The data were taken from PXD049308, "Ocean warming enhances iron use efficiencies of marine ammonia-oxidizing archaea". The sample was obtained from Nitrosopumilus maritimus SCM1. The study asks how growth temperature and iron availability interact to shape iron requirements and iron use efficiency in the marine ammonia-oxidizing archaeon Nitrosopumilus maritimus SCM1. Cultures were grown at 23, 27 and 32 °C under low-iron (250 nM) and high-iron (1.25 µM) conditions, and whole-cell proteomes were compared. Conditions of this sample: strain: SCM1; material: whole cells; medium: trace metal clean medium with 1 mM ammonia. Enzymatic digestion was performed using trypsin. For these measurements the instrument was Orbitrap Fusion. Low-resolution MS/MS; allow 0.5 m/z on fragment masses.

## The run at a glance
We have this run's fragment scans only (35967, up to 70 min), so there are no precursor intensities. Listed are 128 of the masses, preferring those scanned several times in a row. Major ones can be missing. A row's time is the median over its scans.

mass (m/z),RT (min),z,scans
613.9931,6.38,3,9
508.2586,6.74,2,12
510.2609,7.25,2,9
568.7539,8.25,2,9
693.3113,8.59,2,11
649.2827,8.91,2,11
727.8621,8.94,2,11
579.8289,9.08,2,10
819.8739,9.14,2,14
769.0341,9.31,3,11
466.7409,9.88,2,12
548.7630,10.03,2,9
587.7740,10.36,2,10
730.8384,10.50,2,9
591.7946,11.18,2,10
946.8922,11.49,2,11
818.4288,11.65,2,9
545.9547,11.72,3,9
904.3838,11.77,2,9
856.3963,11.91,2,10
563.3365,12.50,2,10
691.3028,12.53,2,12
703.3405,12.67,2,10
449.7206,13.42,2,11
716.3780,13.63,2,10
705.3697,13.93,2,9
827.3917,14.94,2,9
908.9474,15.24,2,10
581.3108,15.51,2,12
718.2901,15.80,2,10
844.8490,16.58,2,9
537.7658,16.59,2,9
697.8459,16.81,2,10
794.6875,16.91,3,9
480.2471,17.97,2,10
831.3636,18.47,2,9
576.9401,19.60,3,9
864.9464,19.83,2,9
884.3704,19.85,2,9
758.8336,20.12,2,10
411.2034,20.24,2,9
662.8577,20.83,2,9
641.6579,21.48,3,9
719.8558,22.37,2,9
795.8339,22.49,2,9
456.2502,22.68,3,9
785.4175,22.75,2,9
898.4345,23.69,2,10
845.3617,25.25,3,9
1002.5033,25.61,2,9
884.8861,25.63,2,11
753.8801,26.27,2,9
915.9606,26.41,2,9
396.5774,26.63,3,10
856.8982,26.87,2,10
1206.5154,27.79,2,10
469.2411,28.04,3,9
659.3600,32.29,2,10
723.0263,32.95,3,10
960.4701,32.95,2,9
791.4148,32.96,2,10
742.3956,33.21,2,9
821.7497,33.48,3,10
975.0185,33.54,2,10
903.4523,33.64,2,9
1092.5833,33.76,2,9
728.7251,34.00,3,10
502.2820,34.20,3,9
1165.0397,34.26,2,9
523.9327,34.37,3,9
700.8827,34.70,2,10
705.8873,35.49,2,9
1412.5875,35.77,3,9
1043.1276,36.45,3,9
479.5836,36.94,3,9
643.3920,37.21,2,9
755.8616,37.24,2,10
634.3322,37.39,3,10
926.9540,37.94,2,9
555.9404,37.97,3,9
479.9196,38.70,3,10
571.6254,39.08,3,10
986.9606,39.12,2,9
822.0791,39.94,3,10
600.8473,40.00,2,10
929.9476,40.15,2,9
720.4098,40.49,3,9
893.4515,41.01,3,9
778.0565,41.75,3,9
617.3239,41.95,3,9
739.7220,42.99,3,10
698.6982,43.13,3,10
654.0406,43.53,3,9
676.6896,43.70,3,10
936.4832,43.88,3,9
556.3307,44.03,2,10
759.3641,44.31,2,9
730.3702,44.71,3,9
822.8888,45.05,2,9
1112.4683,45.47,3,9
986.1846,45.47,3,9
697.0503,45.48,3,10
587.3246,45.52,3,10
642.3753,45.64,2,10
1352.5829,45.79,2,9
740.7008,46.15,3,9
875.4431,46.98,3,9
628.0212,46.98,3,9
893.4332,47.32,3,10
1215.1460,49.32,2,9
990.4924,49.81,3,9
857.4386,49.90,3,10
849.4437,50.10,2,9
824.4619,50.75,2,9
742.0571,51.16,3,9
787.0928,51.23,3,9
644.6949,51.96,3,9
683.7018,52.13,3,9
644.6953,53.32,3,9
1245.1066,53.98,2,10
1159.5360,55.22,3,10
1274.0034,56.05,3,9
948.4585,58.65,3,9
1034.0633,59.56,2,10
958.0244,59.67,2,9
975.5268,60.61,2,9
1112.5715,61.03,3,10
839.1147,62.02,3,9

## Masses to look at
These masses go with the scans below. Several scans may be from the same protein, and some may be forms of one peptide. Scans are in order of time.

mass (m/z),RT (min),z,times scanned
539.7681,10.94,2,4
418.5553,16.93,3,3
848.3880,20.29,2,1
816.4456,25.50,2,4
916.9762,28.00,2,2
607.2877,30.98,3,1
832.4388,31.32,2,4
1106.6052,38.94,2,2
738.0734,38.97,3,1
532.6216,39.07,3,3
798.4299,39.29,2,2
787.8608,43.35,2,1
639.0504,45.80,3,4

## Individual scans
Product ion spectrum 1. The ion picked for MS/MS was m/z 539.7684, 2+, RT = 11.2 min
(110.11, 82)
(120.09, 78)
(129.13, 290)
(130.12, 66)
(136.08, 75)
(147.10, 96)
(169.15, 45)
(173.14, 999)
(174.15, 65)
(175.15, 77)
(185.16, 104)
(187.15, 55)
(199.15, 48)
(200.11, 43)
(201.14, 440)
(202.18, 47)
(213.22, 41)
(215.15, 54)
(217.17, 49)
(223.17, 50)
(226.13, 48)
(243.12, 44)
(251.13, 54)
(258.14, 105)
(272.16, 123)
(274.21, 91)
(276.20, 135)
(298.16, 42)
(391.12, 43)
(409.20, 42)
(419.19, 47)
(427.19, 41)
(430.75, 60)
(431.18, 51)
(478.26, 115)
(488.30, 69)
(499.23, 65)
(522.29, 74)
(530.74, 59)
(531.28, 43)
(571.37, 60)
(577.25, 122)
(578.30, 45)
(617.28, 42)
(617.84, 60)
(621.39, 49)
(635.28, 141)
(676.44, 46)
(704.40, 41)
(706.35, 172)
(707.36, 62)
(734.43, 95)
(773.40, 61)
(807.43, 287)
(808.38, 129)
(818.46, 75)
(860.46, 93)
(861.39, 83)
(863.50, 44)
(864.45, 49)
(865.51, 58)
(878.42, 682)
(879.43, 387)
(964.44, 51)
Fragment ions: 129.13: y1-H2O | 147.10: y1 | 173.14: a2 | 201.14: b2 | 258.14: y2-H2O | 272.16: b3 | 276.20: y2 | 391.12: y3 | 478.26: y4 | 530.74: p-H2O(2+) | 577.25: y5 | 578.30: y5 isotope | 706.35: y6 | 707.36: y6 isotope | 807.43: y7 | 808.38: y7 isotope | 860.46: y8-H2O | 878.42: y8 | 879.43: y8 isotope
Match: SLATEVSDEK
Assignment confidence: 99%

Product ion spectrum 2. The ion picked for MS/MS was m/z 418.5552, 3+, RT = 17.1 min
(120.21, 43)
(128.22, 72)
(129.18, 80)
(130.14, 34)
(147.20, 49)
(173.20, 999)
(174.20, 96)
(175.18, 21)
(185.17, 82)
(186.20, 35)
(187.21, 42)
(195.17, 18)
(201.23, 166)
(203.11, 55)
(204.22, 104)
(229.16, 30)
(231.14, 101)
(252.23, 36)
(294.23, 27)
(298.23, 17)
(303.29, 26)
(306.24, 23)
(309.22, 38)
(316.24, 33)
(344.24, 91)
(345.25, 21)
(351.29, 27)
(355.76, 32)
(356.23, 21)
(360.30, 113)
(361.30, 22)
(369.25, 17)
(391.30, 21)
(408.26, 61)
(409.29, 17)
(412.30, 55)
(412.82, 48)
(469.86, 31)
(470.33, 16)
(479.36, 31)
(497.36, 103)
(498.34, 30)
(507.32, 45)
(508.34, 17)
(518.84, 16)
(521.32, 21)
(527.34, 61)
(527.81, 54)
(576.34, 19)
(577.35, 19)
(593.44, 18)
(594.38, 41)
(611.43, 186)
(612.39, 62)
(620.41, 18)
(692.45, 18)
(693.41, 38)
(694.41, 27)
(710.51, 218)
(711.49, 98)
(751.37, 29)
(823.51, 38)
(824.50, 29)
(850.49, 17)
Fragment ions: 129.18: y1-H2O | 147.20: y1 | 173.20: a2 | 187.21: y2-NH3 | 201.23: b2 | 204.22: y2 | 303.29: y3 | 306.24: y6(2+) | 316.24: b3 | 355.76: y7(2+) | 360.30: y4 | 361.30: y4 isotope | 412.30: y8(2+) | 469.86: y9(2+) | 479.36: y5-H2O | 497.36: y5 | 498.34: y5 isotope | 611.43: y6 | 612.39: y6 isotope | 710.51: y7 | 711.49: y7 isotope | 823.51: y8
Match: SIDDIVNHGVGK
Assignment confidence: 99%

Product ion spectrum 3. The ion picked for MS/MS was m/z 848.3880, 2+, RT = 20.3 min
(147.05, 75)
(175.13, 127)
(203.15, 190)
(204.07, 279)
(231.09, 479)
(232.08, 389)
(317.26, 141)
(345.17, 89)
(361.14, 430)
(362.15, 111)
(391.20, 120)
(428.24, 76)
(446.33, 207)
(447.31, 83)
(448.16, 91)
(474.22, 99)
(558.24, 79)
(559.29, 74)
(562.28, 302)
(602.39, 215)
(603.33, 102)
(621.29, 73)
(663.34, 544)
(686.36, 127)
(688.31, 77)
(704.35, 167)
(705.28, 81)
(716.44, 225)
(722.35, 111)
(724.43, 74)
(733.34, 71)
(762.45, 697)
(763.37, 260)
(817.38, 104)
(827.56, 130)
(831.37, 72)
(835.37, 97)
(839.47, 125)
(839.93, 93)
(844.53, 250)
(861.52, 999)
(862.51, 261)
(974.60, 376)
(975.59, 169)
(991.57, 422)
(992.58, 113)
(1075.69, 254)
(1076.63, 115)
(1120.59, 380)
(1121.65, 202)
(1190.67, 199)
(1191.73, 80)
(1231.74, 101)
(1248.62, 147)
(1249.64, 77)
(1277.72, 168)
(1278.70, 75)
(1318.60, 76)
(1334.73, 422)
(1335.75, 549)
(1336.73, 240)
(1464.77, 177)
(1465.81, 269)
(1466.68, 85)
Fragment ions: 147.05: y1 | 204.07: a2 | 317.26: y3 | 361.14: b3 | 362.15: b3 isotope | 428.24: y4-H2O | 446.33: y4 | 447.31: y4 isotope | 448.16: b4 | 558.24: b5-H2O | 602.39: y6 | 603.33: y6 isotope | 688.31: b6-NH3 | 705.28: b6 | 716.44: y7 | 733.34: y13(2+) | 827.56: y8-NH3 | 835.37: b7-NH3 | 839.47: p-H2O(2+) | 844.53: y8 | 991.57: y9 | 992.58: y9 isotope | 1120.59: y10 | 1121.65: y10 isotope | 1231.74: y11-NH3 | 1248.62: y11 | 1249.64: y11 isotope | 1318.60: y12-NH3 | 1335.75: y12 | 1336.73: y12 isotope | 1464.77: y13
Match: C[+57.0215]AESQEFQNGVEGLK
Assignment confidence: 99%

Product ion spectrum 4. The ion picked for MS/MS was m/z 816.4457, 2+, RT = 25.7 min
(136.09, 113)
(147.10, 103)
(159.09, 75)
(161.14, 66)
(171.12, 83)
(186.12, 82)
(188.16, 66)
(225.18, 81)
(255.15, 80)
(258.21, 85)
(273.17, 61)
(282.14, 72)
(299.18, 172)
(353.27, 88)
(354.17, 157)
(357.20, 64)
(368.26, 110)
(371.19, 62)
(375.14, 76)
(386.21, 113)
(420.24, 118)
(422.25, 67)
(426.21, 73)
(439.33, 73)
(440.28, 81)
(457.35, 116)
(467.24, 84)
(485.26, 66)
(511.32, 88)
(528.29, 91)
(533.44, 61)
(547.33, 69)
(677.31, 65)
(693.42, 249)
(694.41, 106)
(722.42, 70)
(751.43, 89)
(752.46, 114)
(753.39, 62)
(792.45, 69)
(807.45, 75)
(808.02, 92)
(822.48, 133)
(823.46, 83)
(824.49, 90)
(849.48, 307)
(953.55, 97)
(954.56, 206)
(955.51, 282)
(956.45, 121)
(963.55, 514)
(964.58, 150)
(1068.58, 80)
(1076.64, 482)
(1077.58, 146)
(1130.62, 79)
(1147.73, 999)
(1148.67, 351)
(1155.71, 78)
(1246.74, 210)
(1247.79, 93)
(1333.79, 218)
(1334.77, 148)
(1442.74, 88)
Fragment ions: 147.10: y1 | 171.12: b2 | 282.14: b3-NH3 | 299.18: b3 | 368.26: b4-H2O | 386.21: b4 | 420.24: y4 | 457.35: a5 | 467.24: b5-H2O | 485.26: b5 | 528.29: a6 | 533.44: y5 | 693.42: y6 | 694.41: y6 isotope | 722.42: y14-H2O(2+) | 792.45: y7 | 807.45: p-H2O(2+) | 822.48: b9-H2O | 849.48: y8 | 963.55: y9 | 964.58: y9 isotope | 1076.64: y10 | 1077.58: y10 isotope | 1130.62: y11-NH3 | 1147.73: y11 | 1148.67: y11 isotope | 1246.74: y12 | 1247.79: y12 isotope | 1333.79: y13 | 1334.77: y13 isotope
Match: IGQSVALNGVC[+57.0215]LTATK
Assignment confidence: 99%

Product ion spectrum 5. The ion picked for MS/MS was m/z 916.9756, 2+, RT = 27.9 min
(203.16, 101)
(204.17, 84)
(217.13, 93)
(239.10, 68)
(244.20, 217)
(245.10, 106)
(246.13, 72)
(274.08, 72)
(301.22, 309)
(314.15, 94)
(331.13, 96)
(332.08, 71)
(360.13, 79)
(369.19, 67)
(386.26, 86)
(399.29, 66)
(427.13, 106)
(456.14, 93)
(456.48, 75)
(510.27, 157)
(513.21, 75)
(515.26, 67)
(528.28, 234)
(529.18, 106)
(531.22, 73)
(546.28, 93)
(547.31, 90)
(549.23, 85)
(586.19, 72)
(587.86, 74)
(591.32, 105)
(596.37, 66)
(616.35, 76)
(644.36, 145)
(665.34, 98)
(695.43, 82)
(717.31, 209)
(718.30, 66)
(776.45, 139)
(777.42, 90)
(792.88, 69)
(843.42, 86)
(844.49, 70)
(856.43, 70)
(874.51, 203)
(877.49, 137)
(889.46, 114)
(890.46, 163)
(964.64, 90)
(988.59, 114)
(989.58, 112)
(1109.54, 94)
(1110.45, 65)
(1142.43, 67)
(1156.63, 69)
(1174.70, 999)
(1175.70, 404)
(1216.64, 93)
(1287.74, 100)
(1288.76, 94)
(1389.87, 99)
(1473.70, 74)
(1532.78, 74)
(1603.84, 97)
Fragment ions: 204.17: y2 | 217.13: a2 | 245.10: b2 | 301.22: y3 | 314.15: b3-H2O | 427.13: b4-H2O | 510.27: y5-H2O | 528.28: b5-H2O or y5 | 546.28: b5 | 587.86: y11(2+) | 644.36: y12(2+) or b12-H2O(2+) | 665.34: y6 | 877.49: y8 | 964.64: y9 | 1156.63: y11-H2O | 1174.70: y11 | 1175.70: y11 isotope | 1287.74: y12 | 1288.76: y12 isotope | 1532.78: b14
Match: DESITLPLSPDHNIPGK
Assignment confidence: 99%

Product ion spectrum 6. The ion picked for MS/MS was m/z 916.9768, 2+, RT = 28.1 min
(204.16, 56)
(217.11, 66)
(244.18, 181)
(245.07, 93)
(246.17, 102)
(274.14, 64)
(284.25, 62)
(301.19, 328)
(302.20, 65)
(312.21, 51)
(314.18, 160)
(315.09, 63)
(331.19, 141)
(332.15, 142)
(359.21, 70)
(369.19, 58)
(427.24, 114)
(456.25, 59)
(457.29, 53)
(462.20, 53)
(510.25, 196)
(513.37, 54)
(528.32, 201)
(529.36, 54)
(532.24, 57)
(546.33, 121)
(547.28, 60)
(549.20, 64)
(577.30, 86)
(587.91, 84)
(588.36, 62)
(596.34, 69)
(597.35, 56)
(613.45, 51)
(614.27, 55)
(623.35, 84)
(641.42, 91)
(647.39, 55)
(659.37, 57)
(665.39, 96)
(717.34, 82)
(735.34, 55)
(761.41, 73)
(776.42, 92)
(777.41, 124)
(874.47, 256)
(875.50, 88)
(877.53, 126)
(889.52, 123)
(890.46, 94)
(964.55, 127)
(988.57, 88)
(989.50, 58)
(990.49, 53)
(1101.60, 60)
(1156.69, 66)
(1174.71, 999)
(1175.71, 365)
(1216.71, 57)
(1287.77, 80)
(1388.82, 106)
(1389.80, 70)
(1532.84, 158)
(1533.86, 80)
The same precursor as scan 5 and at about the same time. Recurring here: that scan's y2, y3, y6, y8, y9, y11, y11(2+) and y12.
Fragment ions: 204.16: y2 | 217.11: a2 | 284.25: y3-NH3 | 301.19: y3 | 314.18: b3-H2O | 332.15: b3 | 427.24: b4-H2O | 528.32: b5-H2O or y5 | 546.33: b5 | 587.91: y11(2+) | 641.42: b6-H2O | 647.39: y6-H2O | 659.37: b6 | 665.39: y6 | 877.53: y8 | 964.55: y9 | 1156.69: y11-H2O | 1174.71: y11 | 1175.71: y11 isotope | 1287.77: y12 | 1388.82: y13 | 1389.80: y13 isotope | 1532.84: b14 | 1533.86: b14 isotope
Match: DESITLPLSPDHNIPGK
Assignment confidence: 99%

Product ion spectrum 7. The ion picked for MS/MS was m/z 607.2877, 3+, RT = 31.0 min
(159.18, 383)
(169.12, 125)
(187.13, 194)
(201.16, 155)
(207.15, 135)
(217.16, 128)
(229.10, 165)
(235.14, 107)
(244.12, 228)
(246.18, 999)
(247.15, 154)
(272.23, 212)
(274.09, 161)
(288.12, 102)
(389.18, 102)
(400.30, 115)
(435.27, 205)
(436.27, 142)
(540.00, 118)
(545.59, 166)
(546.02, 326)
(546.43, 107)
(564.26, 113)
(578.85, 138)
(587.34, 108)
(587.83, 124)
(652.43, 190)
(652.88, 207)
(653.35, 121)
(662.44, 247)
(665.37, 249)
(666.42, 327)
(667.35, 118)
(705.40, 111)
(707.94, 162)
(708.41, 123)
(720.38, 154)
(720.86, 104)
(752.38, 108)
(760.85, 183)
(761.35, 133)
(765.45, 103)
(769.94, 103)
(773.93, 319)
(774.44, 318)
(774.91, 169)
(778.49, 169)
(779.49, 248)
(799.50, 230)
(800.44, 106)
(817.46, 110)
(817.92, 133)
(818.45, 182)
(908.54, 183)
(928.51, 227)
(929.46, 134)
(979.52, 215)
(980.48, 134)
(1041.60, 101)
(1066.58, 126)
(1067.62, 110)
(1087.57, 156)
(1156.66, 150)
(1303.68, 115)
Fragment ions: 246.18: a2 | 272.23: y2 | 274.09: b2 | 389.18: b3 | 400.30: y6(2+) | 435.27: y3 | 578.85: y9(2+) | 652.43: y10(2+) | 662.44: y5 | 761.35: b6-H2O | 773.93: y12(2+) | 779.49: b6 | 799.50: y6 | 800.44: y6 isotope | 928.51: y7 | 929.46: y7 isotope | 1041.60: y8 | 1156.66: y9 | 1303.68: y10
Match: C[+57.0215]LDQFDIEHNLYPR
Assignment confidence: 99%

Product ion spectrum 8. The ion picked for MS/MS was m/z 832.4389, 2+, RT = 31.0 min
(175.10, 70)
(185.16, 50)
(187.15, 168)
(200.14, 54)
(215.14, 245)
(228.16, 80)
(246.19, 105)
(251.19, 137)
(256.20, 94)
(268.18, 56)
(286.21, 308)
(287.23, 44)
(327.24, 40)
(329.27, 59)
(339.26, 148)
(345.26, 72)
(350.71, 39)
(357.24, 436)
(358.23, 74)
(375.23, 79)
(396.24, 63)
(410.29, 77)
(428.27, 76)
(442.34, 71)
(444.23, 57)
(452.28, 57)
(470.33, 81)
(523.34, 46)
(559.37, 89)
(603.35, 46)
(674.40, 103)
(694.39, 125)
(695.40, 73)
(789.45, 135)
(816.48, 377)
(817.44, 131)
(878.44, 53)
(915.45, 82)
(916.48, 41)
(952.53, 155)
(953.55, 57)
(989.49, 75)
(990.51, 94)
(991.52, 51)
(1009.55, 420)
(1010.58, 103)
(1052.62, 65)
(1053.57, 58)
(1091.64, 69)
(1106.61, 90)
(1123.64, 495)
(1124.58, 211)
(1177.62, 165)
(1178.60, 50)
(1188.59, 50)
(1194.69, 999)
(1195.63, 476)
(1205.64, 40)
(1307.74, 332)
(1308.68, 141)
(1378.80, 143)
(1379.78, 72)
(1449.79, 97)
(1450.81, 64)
Fragment ions: 175.10: y1 | 187.15: a2 | 215.14: b2 | 228.16: y2-H2O | 246.19: y2 | 268.18: b3-H2O | 286.21: b3 | 327.24: y3-H2O | 329.27: a4 | 339.26: b4-H2O | 345.26: y3 | 357.24: b4 | 358.23: b4 isotope | 442.34: a5 | 452.28: b5-H2O | 470.33: b5 | 523.34: b6-H2O | 559.37: y5 | 674.40: y6 | 694.39: b8-H2O | 789.45: y7 | 952.53: y8 | 953.55: y8 isotope | 990.51: b10 | 1009.55: y9 | 1010.58: y9 isotope | 1106.61: y10-NH3 | 1123.64: y10 | 1124.58: y10 isotope | 1177.62: y11-NH3 | 1188.59: b12-H2O | 1194.69: y11 | 1195.63: y11 isotope | 1307.74: y12 | 1308.68: y12 isotope | 1378.80: y13 | 1379.78: y13 isotope | 1449.79: y14 | 1450.81: y14 isotope
Match: TLAAIANGYDDTLVAR
Assignment confidence: 99%

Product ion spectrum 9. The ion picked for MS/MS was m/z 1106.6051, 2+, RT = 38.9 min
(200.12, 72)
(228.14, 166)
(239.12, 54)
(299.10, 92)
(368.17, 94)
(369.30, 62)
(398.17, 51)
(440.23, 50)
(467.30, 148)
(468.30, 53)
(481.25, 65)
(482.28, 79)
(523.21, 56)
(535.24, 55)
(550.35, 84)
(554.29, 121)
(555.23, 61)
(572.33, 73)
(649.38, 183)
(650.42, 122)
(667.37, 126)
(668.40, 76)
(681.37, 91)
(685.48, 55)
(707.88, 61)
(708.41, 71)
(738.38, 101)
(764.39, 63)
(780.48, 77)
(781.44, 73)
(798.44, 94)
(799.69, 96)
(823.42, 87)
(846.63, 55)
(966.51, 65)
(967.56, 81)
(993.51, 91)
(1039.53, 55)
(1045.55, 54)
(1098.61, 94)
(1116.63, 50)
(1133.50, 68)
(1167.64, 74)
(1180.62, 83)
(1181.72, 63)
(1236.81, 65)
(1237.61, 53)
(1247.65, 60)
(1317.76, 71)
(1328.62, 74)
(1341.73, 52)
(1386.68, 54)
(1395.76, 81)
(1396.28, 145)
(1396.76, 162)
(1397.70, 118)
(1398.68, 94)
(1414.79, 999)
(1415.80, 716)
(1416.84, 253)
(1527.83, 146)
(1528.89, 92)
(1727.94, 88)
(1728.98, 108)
Fragment ions: 200.12: a2 | 228.14: b2 | 299.10: b3 | 368.17: b4-H2O | 467.30: b5-H2O | 523.21: y4 | 554.29: b6-H2O | 572.33: b6 | 667.37: b7-H2O | 685.48: b7 | 707.88: y12(2+) | 738.38: y6 | 764.39: y13(2+) | 780.48: b8-H2O | 798.44: b8 | 966.51: y8 | 993.51: y18(2+) | 1116.63: b11-NH3 | 1133.50: b11 | 1180.62: y10 | 1181.72: y10 isotope | 1317.76: y11 | 1396.76: y12-H2O | 1414.79: y12 | 1415.80: y12 isotope | 1527.83: y13 | 1528.89: y13 isotope | 1727.94: y15 | 1728.98: y15 isotope
Match: NLASVSLIPHTIEVTNFQTK
Assignment confidence: 99%

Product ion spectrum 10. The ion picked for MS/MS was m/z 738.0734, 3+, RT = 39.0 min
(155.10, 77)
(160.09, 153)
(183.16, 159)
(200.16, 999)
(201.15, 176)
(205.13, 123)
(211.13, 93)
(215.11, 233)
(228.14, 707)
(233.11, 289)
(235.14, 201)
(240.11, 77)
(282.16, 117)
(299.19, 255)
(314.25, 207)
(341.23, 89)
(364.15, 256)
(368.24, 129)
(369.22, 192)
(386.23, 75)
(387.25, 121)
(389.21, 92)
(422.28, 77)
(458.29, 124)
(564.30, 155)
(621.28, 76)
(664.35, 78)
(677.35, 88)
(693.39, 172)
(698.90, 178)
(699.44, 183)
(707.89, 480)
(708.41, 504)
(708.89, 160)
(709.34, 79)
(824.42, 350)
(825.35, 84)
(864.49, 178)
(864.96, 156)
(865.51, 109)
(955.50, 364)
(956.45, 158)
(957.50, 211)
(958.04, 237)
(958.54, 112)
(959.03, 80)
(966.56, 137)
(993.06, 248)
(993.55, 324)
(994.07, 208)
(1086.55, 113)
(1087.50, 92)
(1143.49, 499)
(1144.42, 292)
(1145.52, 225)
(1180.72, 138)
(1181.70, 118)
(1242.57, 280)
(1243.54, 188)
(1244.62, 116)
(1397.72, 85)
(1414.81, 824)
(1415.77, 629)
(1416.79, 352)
Same neutral mass as scan 9, in a different charge state and at about the same time. Recurring here: that scan's b2, b3, y8, y10, y12, y12(2+) and y18(2+).
Fragment ions: 200.16: a2 | 211.13: b2-NH3 | 228.14: b2 | 282.16: b3-NH3 | 299.19: b3 | 368.24: b4-H2O | 369.22: b4-NH3 | 386.23: b4 | 698.90: y12-H2O(2+) | 707.89: y12(2+) | 864.49: y15(2+) | 957.50: y17(2+) | 966.56: y8 | 993.06: y18(2+) | 1180.72: y10 | 1181.70: y10 isotope | 1397.72: y12-NH3 | 1414.81: y12 | 1415.77: y12 isotope
Match: NLASVSLIPHTIEVTNFQTK
Assignment confidence: 90%

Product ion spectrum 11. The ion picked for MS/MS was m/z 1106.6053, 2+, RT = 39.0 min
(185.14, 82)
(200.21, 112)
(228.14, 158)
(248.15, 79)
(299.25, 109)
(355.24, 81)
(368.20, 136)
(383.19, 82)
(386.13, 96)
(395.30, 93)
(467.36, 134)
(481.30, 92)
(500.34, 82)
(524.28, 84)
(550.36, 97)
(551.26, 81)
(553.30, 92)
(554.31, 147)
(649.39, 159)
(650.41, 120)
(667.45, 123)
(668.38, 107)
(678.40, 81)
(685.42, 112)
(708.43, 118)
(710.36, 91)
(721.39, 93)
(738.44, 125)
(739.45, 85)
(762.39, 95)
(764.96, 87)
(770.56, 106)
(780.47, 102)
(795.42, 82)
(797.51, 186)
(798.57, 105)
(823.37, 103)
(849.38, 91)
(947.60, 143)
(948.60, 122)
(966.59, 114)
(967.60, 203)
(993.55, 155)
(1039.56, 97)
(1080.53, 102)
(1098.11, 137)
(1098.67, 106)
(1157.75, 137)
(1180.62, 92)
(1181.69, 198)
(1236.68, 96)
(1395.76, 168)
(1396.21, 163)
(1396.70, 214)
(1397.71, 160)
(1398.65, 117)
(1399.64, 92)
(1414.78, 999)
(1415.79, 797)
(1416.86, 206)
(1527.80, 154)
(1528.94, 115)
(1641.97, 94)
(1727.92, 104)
Same precursor as scan 9 and at about the same time. The peaks in common include that scan's b3, b7, y6, y8, y10, y12, y13 and y15.
Fragment ions: 200.21: a2 | 228.14: b2 | 248.15: y2 | 299.25: b3 | 368.20: b4-H2O | 386.13: b4 | 467.36: b5-H2O | 554.31: b6-H2O | 667.45: b7-H2O | 685.42: b7 | 721.39: y6-NH3 | 738.44: y6 | 770.56: a8 | 780.47: b8-H2O | 966.59: y8 | 1180.62: y10 | 1396.70: y12-H2O | 1397.71: y12-H2O isotope | 1414.78: y12 | 1415.79: y12 isotope | 1527.80: y13 | 1528.94: y13 isotope | 1727.92: y15
Match: NLASVSLIPHTIEVTNFQTK
Assignment confidence: 99%

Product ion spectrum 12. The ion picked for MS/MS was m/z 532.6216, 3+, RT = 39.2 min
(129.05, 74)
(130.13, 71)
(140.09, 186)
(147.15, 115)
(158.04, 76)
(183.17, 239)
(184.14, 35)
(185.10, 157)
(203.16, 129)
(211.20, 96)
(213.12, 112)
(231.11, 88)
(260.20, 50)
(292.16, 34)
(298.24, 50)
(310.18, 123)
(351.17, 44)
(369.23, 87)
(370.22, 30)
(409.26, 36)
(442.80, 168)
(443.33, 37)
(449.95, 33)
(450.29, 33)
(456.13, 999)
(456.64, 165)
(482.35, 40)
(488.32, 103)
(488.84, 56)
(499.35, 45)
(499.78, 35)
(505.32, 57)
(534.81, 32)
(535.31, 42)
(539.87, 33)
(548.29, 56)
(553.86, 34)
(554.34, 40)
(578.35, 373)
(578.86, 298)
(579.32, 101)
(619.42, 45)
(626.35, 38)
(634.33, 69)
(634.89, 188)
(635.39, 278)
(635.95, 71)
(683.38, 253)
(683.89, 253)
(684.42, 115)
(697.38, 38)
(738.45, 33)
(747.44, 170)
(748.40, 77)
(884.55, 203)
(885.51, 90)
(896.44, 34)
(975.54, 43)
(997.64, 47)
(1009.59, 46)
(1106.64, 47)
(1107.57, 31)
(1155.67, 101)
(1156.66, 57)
Fragment ions: 147.15: y1 | 203.16: a2 | 213.12: b2-H2O | 231.11: b2 | 260.20: y2 | 310.18: b3-H2O | 442.80: y7(2+) | 456.13: y12(3+) | 488.32: y4-NH3 | 499.35: y8(2+) | 505.32: y4 | 534.81: y9(2+) | 578.35: y10(2+) | 634.33: y5 | 634.89: y11(2+) | 683.38: y12(2+) | 747.44: y6 | 748.40: y6 isotope | 884.55: y7 | 885.51: y7 isotope | 997.64: y8 | 1155.67: y10 | 1156.66: y10 isotope
Match: ETPLSAIHLENMLK
Assignment confidence: 99%

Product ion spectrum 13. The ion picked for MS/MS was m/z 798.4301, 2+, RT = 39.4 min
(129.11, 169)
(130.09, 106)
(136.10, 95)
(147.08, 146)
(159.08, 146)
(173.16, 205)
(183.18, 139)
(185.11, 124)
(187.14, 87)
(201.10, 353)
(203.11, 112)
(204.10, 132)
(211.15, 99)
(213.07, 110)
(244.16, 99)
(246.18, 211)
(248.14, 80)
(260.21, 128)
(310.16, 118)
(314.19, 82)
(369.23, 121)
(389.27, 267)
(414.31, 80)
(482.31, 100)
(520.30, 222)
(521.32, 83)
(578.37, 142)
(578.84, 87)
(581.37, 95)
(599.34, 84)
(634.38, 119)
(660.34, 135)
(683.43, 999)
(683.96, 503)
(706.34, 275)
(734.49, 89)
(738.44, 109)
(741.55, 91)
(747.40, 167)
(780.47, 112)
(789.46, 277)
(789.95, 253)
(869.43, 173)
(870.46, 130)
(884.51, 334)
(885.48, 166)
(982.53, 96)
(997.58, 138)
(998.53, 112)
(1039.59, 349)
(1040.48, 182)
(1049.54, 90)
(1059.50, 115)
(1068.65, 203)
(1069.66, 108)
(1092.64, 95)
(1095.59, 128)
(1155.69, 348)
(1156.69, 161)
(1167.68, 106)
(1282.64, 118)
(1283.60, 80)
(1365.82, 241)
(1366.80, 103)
The same neutral mass as scan 12, in a different charge state and at about the same time. The peaks in common include scan 12's y2, y5, y6, y7, y8, y10, y10(2+) and y12(2+).
Fragment ions: 129.11: y1-H2O | 147.08: y1 | 203.11: a2 | 213.07: b2-H2O | 260.21: y2 | 310.16: b3-H2O | 578.37: y10(2+) | 581.37: b6-H2O | 599.34: b6 | 634.38: y5 | 683.43: y12(2+) | 747.40: y6 | 789.46: p-H2O(2+) | 884.51: y7 | 885.48: y7 isotope | 997.58: y8 | 998.53: y8 isotope | 1068.65: y9 | 1069.66: y9 isotope | 1155.69: y10 | 1156.69: y10 isotope | 1365.82: y12 | 1366.80: y12 isotope
Match: ETPLSAIHLENMLK
Assignment confidence: 99%

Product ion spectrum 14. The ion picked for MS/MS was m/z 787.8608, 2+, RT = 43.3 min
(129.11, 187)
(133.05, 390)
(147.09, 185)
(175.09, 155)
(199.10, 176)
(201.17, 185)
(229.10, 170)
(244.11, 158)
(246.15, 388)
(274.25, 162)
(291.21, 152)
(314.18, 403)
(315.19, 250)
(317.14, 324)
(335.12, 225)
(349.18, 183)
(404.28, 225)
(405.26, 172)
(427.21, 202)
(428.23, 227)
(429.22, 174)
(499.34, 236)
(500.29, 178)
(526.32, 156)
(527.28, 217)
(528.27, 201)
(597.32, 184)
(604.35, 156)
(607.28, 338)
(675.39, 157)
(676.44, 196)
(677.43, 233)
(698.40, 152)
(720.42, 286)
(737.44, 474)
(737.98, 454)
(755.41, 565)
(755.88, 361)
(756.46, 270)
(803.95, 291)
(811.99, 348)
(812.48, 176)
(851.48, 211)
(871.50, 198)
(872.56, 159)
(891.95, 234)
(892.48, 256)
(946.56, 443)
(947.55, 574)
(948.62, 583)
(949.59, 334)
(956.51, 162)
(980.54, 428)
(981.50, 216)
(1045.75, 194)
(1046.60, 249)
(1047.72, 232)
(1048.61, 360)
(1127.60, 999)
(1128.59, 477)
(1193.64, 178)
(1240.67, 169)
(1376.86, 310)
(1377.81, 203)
Fragment ions: 129.11: y1-H2O | 147.09: y1 or a2 | 175.09: b2 | 317.14: b3-H2O | 335.12: b3 | 349.18: y3 | 607.28: y5 | 720.42: y6 | 851.48: y7 | 980.54: y8 | 981.50: y8 isotope | 1127.60: y9 | 1128.59: y9 isotope | 1240.67: y10
Match: SSC[+57.0215]IFEMIEETTK
Assignment confidence: 99%

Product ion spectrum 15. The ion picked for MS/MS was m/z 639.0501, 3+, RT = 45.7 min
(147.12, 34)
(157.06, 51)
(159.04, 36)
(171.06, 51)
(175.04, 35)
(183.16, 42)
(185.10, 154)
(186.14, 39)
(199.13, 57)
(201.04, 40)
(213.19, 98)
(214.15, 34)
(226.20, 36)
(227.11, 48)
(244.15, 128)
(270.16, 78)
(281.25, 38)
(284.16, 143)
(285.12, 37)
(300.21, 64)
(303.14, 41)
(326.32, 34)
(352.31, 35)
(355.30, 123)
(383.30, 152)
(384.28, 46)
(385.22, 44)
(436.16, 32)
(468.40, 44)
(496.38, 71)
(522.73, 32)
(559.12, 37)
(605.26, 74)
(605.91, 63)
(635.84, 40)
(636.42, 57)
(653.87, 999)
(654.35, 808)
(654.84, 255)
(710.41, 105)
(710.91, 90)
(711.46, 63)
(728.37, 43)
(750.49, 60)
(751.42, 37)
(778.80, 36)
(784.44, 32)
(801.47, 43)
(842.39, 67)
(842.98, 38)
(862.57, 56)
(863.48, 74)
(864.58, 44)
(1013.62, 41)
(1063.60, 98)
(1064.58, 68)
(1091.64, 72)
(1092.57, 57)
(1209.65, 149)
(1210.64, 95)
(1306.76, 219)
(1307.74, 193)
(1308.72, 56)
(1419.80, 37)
Fragment ions: 147.12: y1 | 171.06: b2 | 226.20: y2-H2O | 227.11: y2-NH3 | 244.15: y2 | 284.16: b3 | 355.30: a4 or y3-NH3 | 383.30: b4 | 384.28: b4 isotope | 496.38: b5 | 605.26: y10(2+) | 636.42: y5 | 653.87: y11(2+) | 710.41: y12(2+) | 1013.62: y8 | 1209.65: y10 | 1210.64: y10 isotope | 1306.76: y11 | 1307.74: y11 isotope | 1419.80: y12
Match: LGIVILPPVTEFYTKPK
Assignment confidence: 99%

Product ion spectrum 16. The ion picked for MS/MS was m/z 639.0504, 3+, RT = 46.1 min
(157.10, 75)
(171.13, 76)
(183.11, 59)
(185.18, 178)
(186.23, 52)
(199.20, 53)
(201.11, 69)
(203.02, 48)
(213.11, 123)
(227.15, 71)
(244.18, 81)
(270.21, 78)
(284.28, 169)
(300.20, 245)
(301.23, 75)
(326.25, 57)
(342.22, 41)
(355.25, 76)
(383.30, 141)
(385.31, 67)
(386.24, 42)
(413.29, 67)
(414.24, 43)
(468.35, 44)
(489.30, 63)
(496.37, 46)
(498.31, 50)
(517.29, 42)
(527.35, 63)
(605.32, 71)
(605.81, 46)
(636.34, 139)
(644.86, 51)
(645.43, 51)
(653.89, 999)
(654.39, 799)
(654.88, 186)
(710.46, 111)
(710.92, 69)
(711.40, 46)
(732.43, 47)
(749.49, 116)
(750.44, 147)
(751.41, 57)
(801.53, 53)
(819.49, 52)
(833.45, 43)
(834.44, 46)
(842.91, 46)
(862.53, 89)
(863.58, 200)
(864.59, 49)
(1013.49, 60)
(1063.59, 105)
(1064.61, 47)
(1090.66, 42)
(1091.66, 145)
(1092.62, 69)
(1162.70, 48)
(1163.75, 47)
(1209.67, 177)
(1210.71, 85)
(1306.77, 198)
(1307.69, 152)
The same precursor as scan 15 and at about the same time. The peaks in common include that scan's y2, y5, y8, y10, y10(2+), y11, y11(2+) and y12(2+).
Fragment ions: 171.13: b2 | 227.15: y2-NH3 | 244.18: y2 | 284.28: b3 | 383.30: b4 | 496.37: b5 | 498.31: y8-H2O(2+) | 605.32: y10(2+) | 636.34: y5 | 644.86: y11-H2O(2+) | 653.89: y11(2+) | 710.46: y12(2+) | 1013.49: y8 | 1209.67: y10 | 1210.71: y10 isotope | 1306.77: y11 | 1307.69: y11 isotope
Match: LGIVILPPVTEFYTKPK
Assignment confidence: 99%

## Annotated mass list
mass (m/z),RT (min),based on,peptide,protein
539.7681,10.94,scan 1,SLATEVSDEK,ubiX
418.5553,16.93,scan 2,SIDDIVNHGVGK,ubiX
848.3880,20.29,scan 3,C[+57.0215]AESQEFQNGVEGLK,Uncharacterized protein (A9A3W6)
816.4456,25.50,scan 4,IGQSVALNGVC[+57.0215]LTATK,Riboflavin synthase (A9A635)
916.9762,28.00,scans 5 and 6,DESITLPLSPDHNIPGK,Uncharacterized protein (A9A3W6)
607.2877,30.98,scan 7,C[+57.0215]LDQFDIEHNLYPR,ubiX
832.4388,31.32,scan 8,TLAAIANGYDDTLVAR,ubiX
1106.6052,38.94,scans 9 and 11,NLASVSLIPHTIEVTNFQTK,Riboflavin synthase (A9A635)
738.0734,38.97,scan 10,NLASVSLIPHTIEVTNFQTK,Riboflavin synthase (A9A635)
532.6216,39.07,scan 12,ETPLSAIHLENMLK,ubiX
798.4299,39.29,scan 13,ETPLSAIHLENMLK,ubiX
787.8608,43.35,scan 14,SSC[+57.0215]IFEMIEETTK,Riboflavin synthase (A9A635)
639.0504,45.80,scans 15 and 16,LGIVILPPVTEFYTKPK,ubiX

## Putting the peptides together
- Scans 1, 2, 7, 8, 12, 13, 15 and 16: 6 peptides of Flavin prenyltransferase UbiX (ubiX, A9A5F6). These scans cover residues 55-64, 89-104, 122-135 and 139-181 of its 185 residues.
- Scans 3, 5 and 6: 2 peptides of Uncharacterized protein (Nmar_1770, A9A3W6). These scans cover residues 68-82 and 93-109 of its 218 residues.
- Scans 4, 9, 10, 11 and 14: 3 peptides of Riboflavin synthase (Nmar_1617, A9A635). These scans cover residues 43-58, 62-74 and 159-178 of its 197 residues.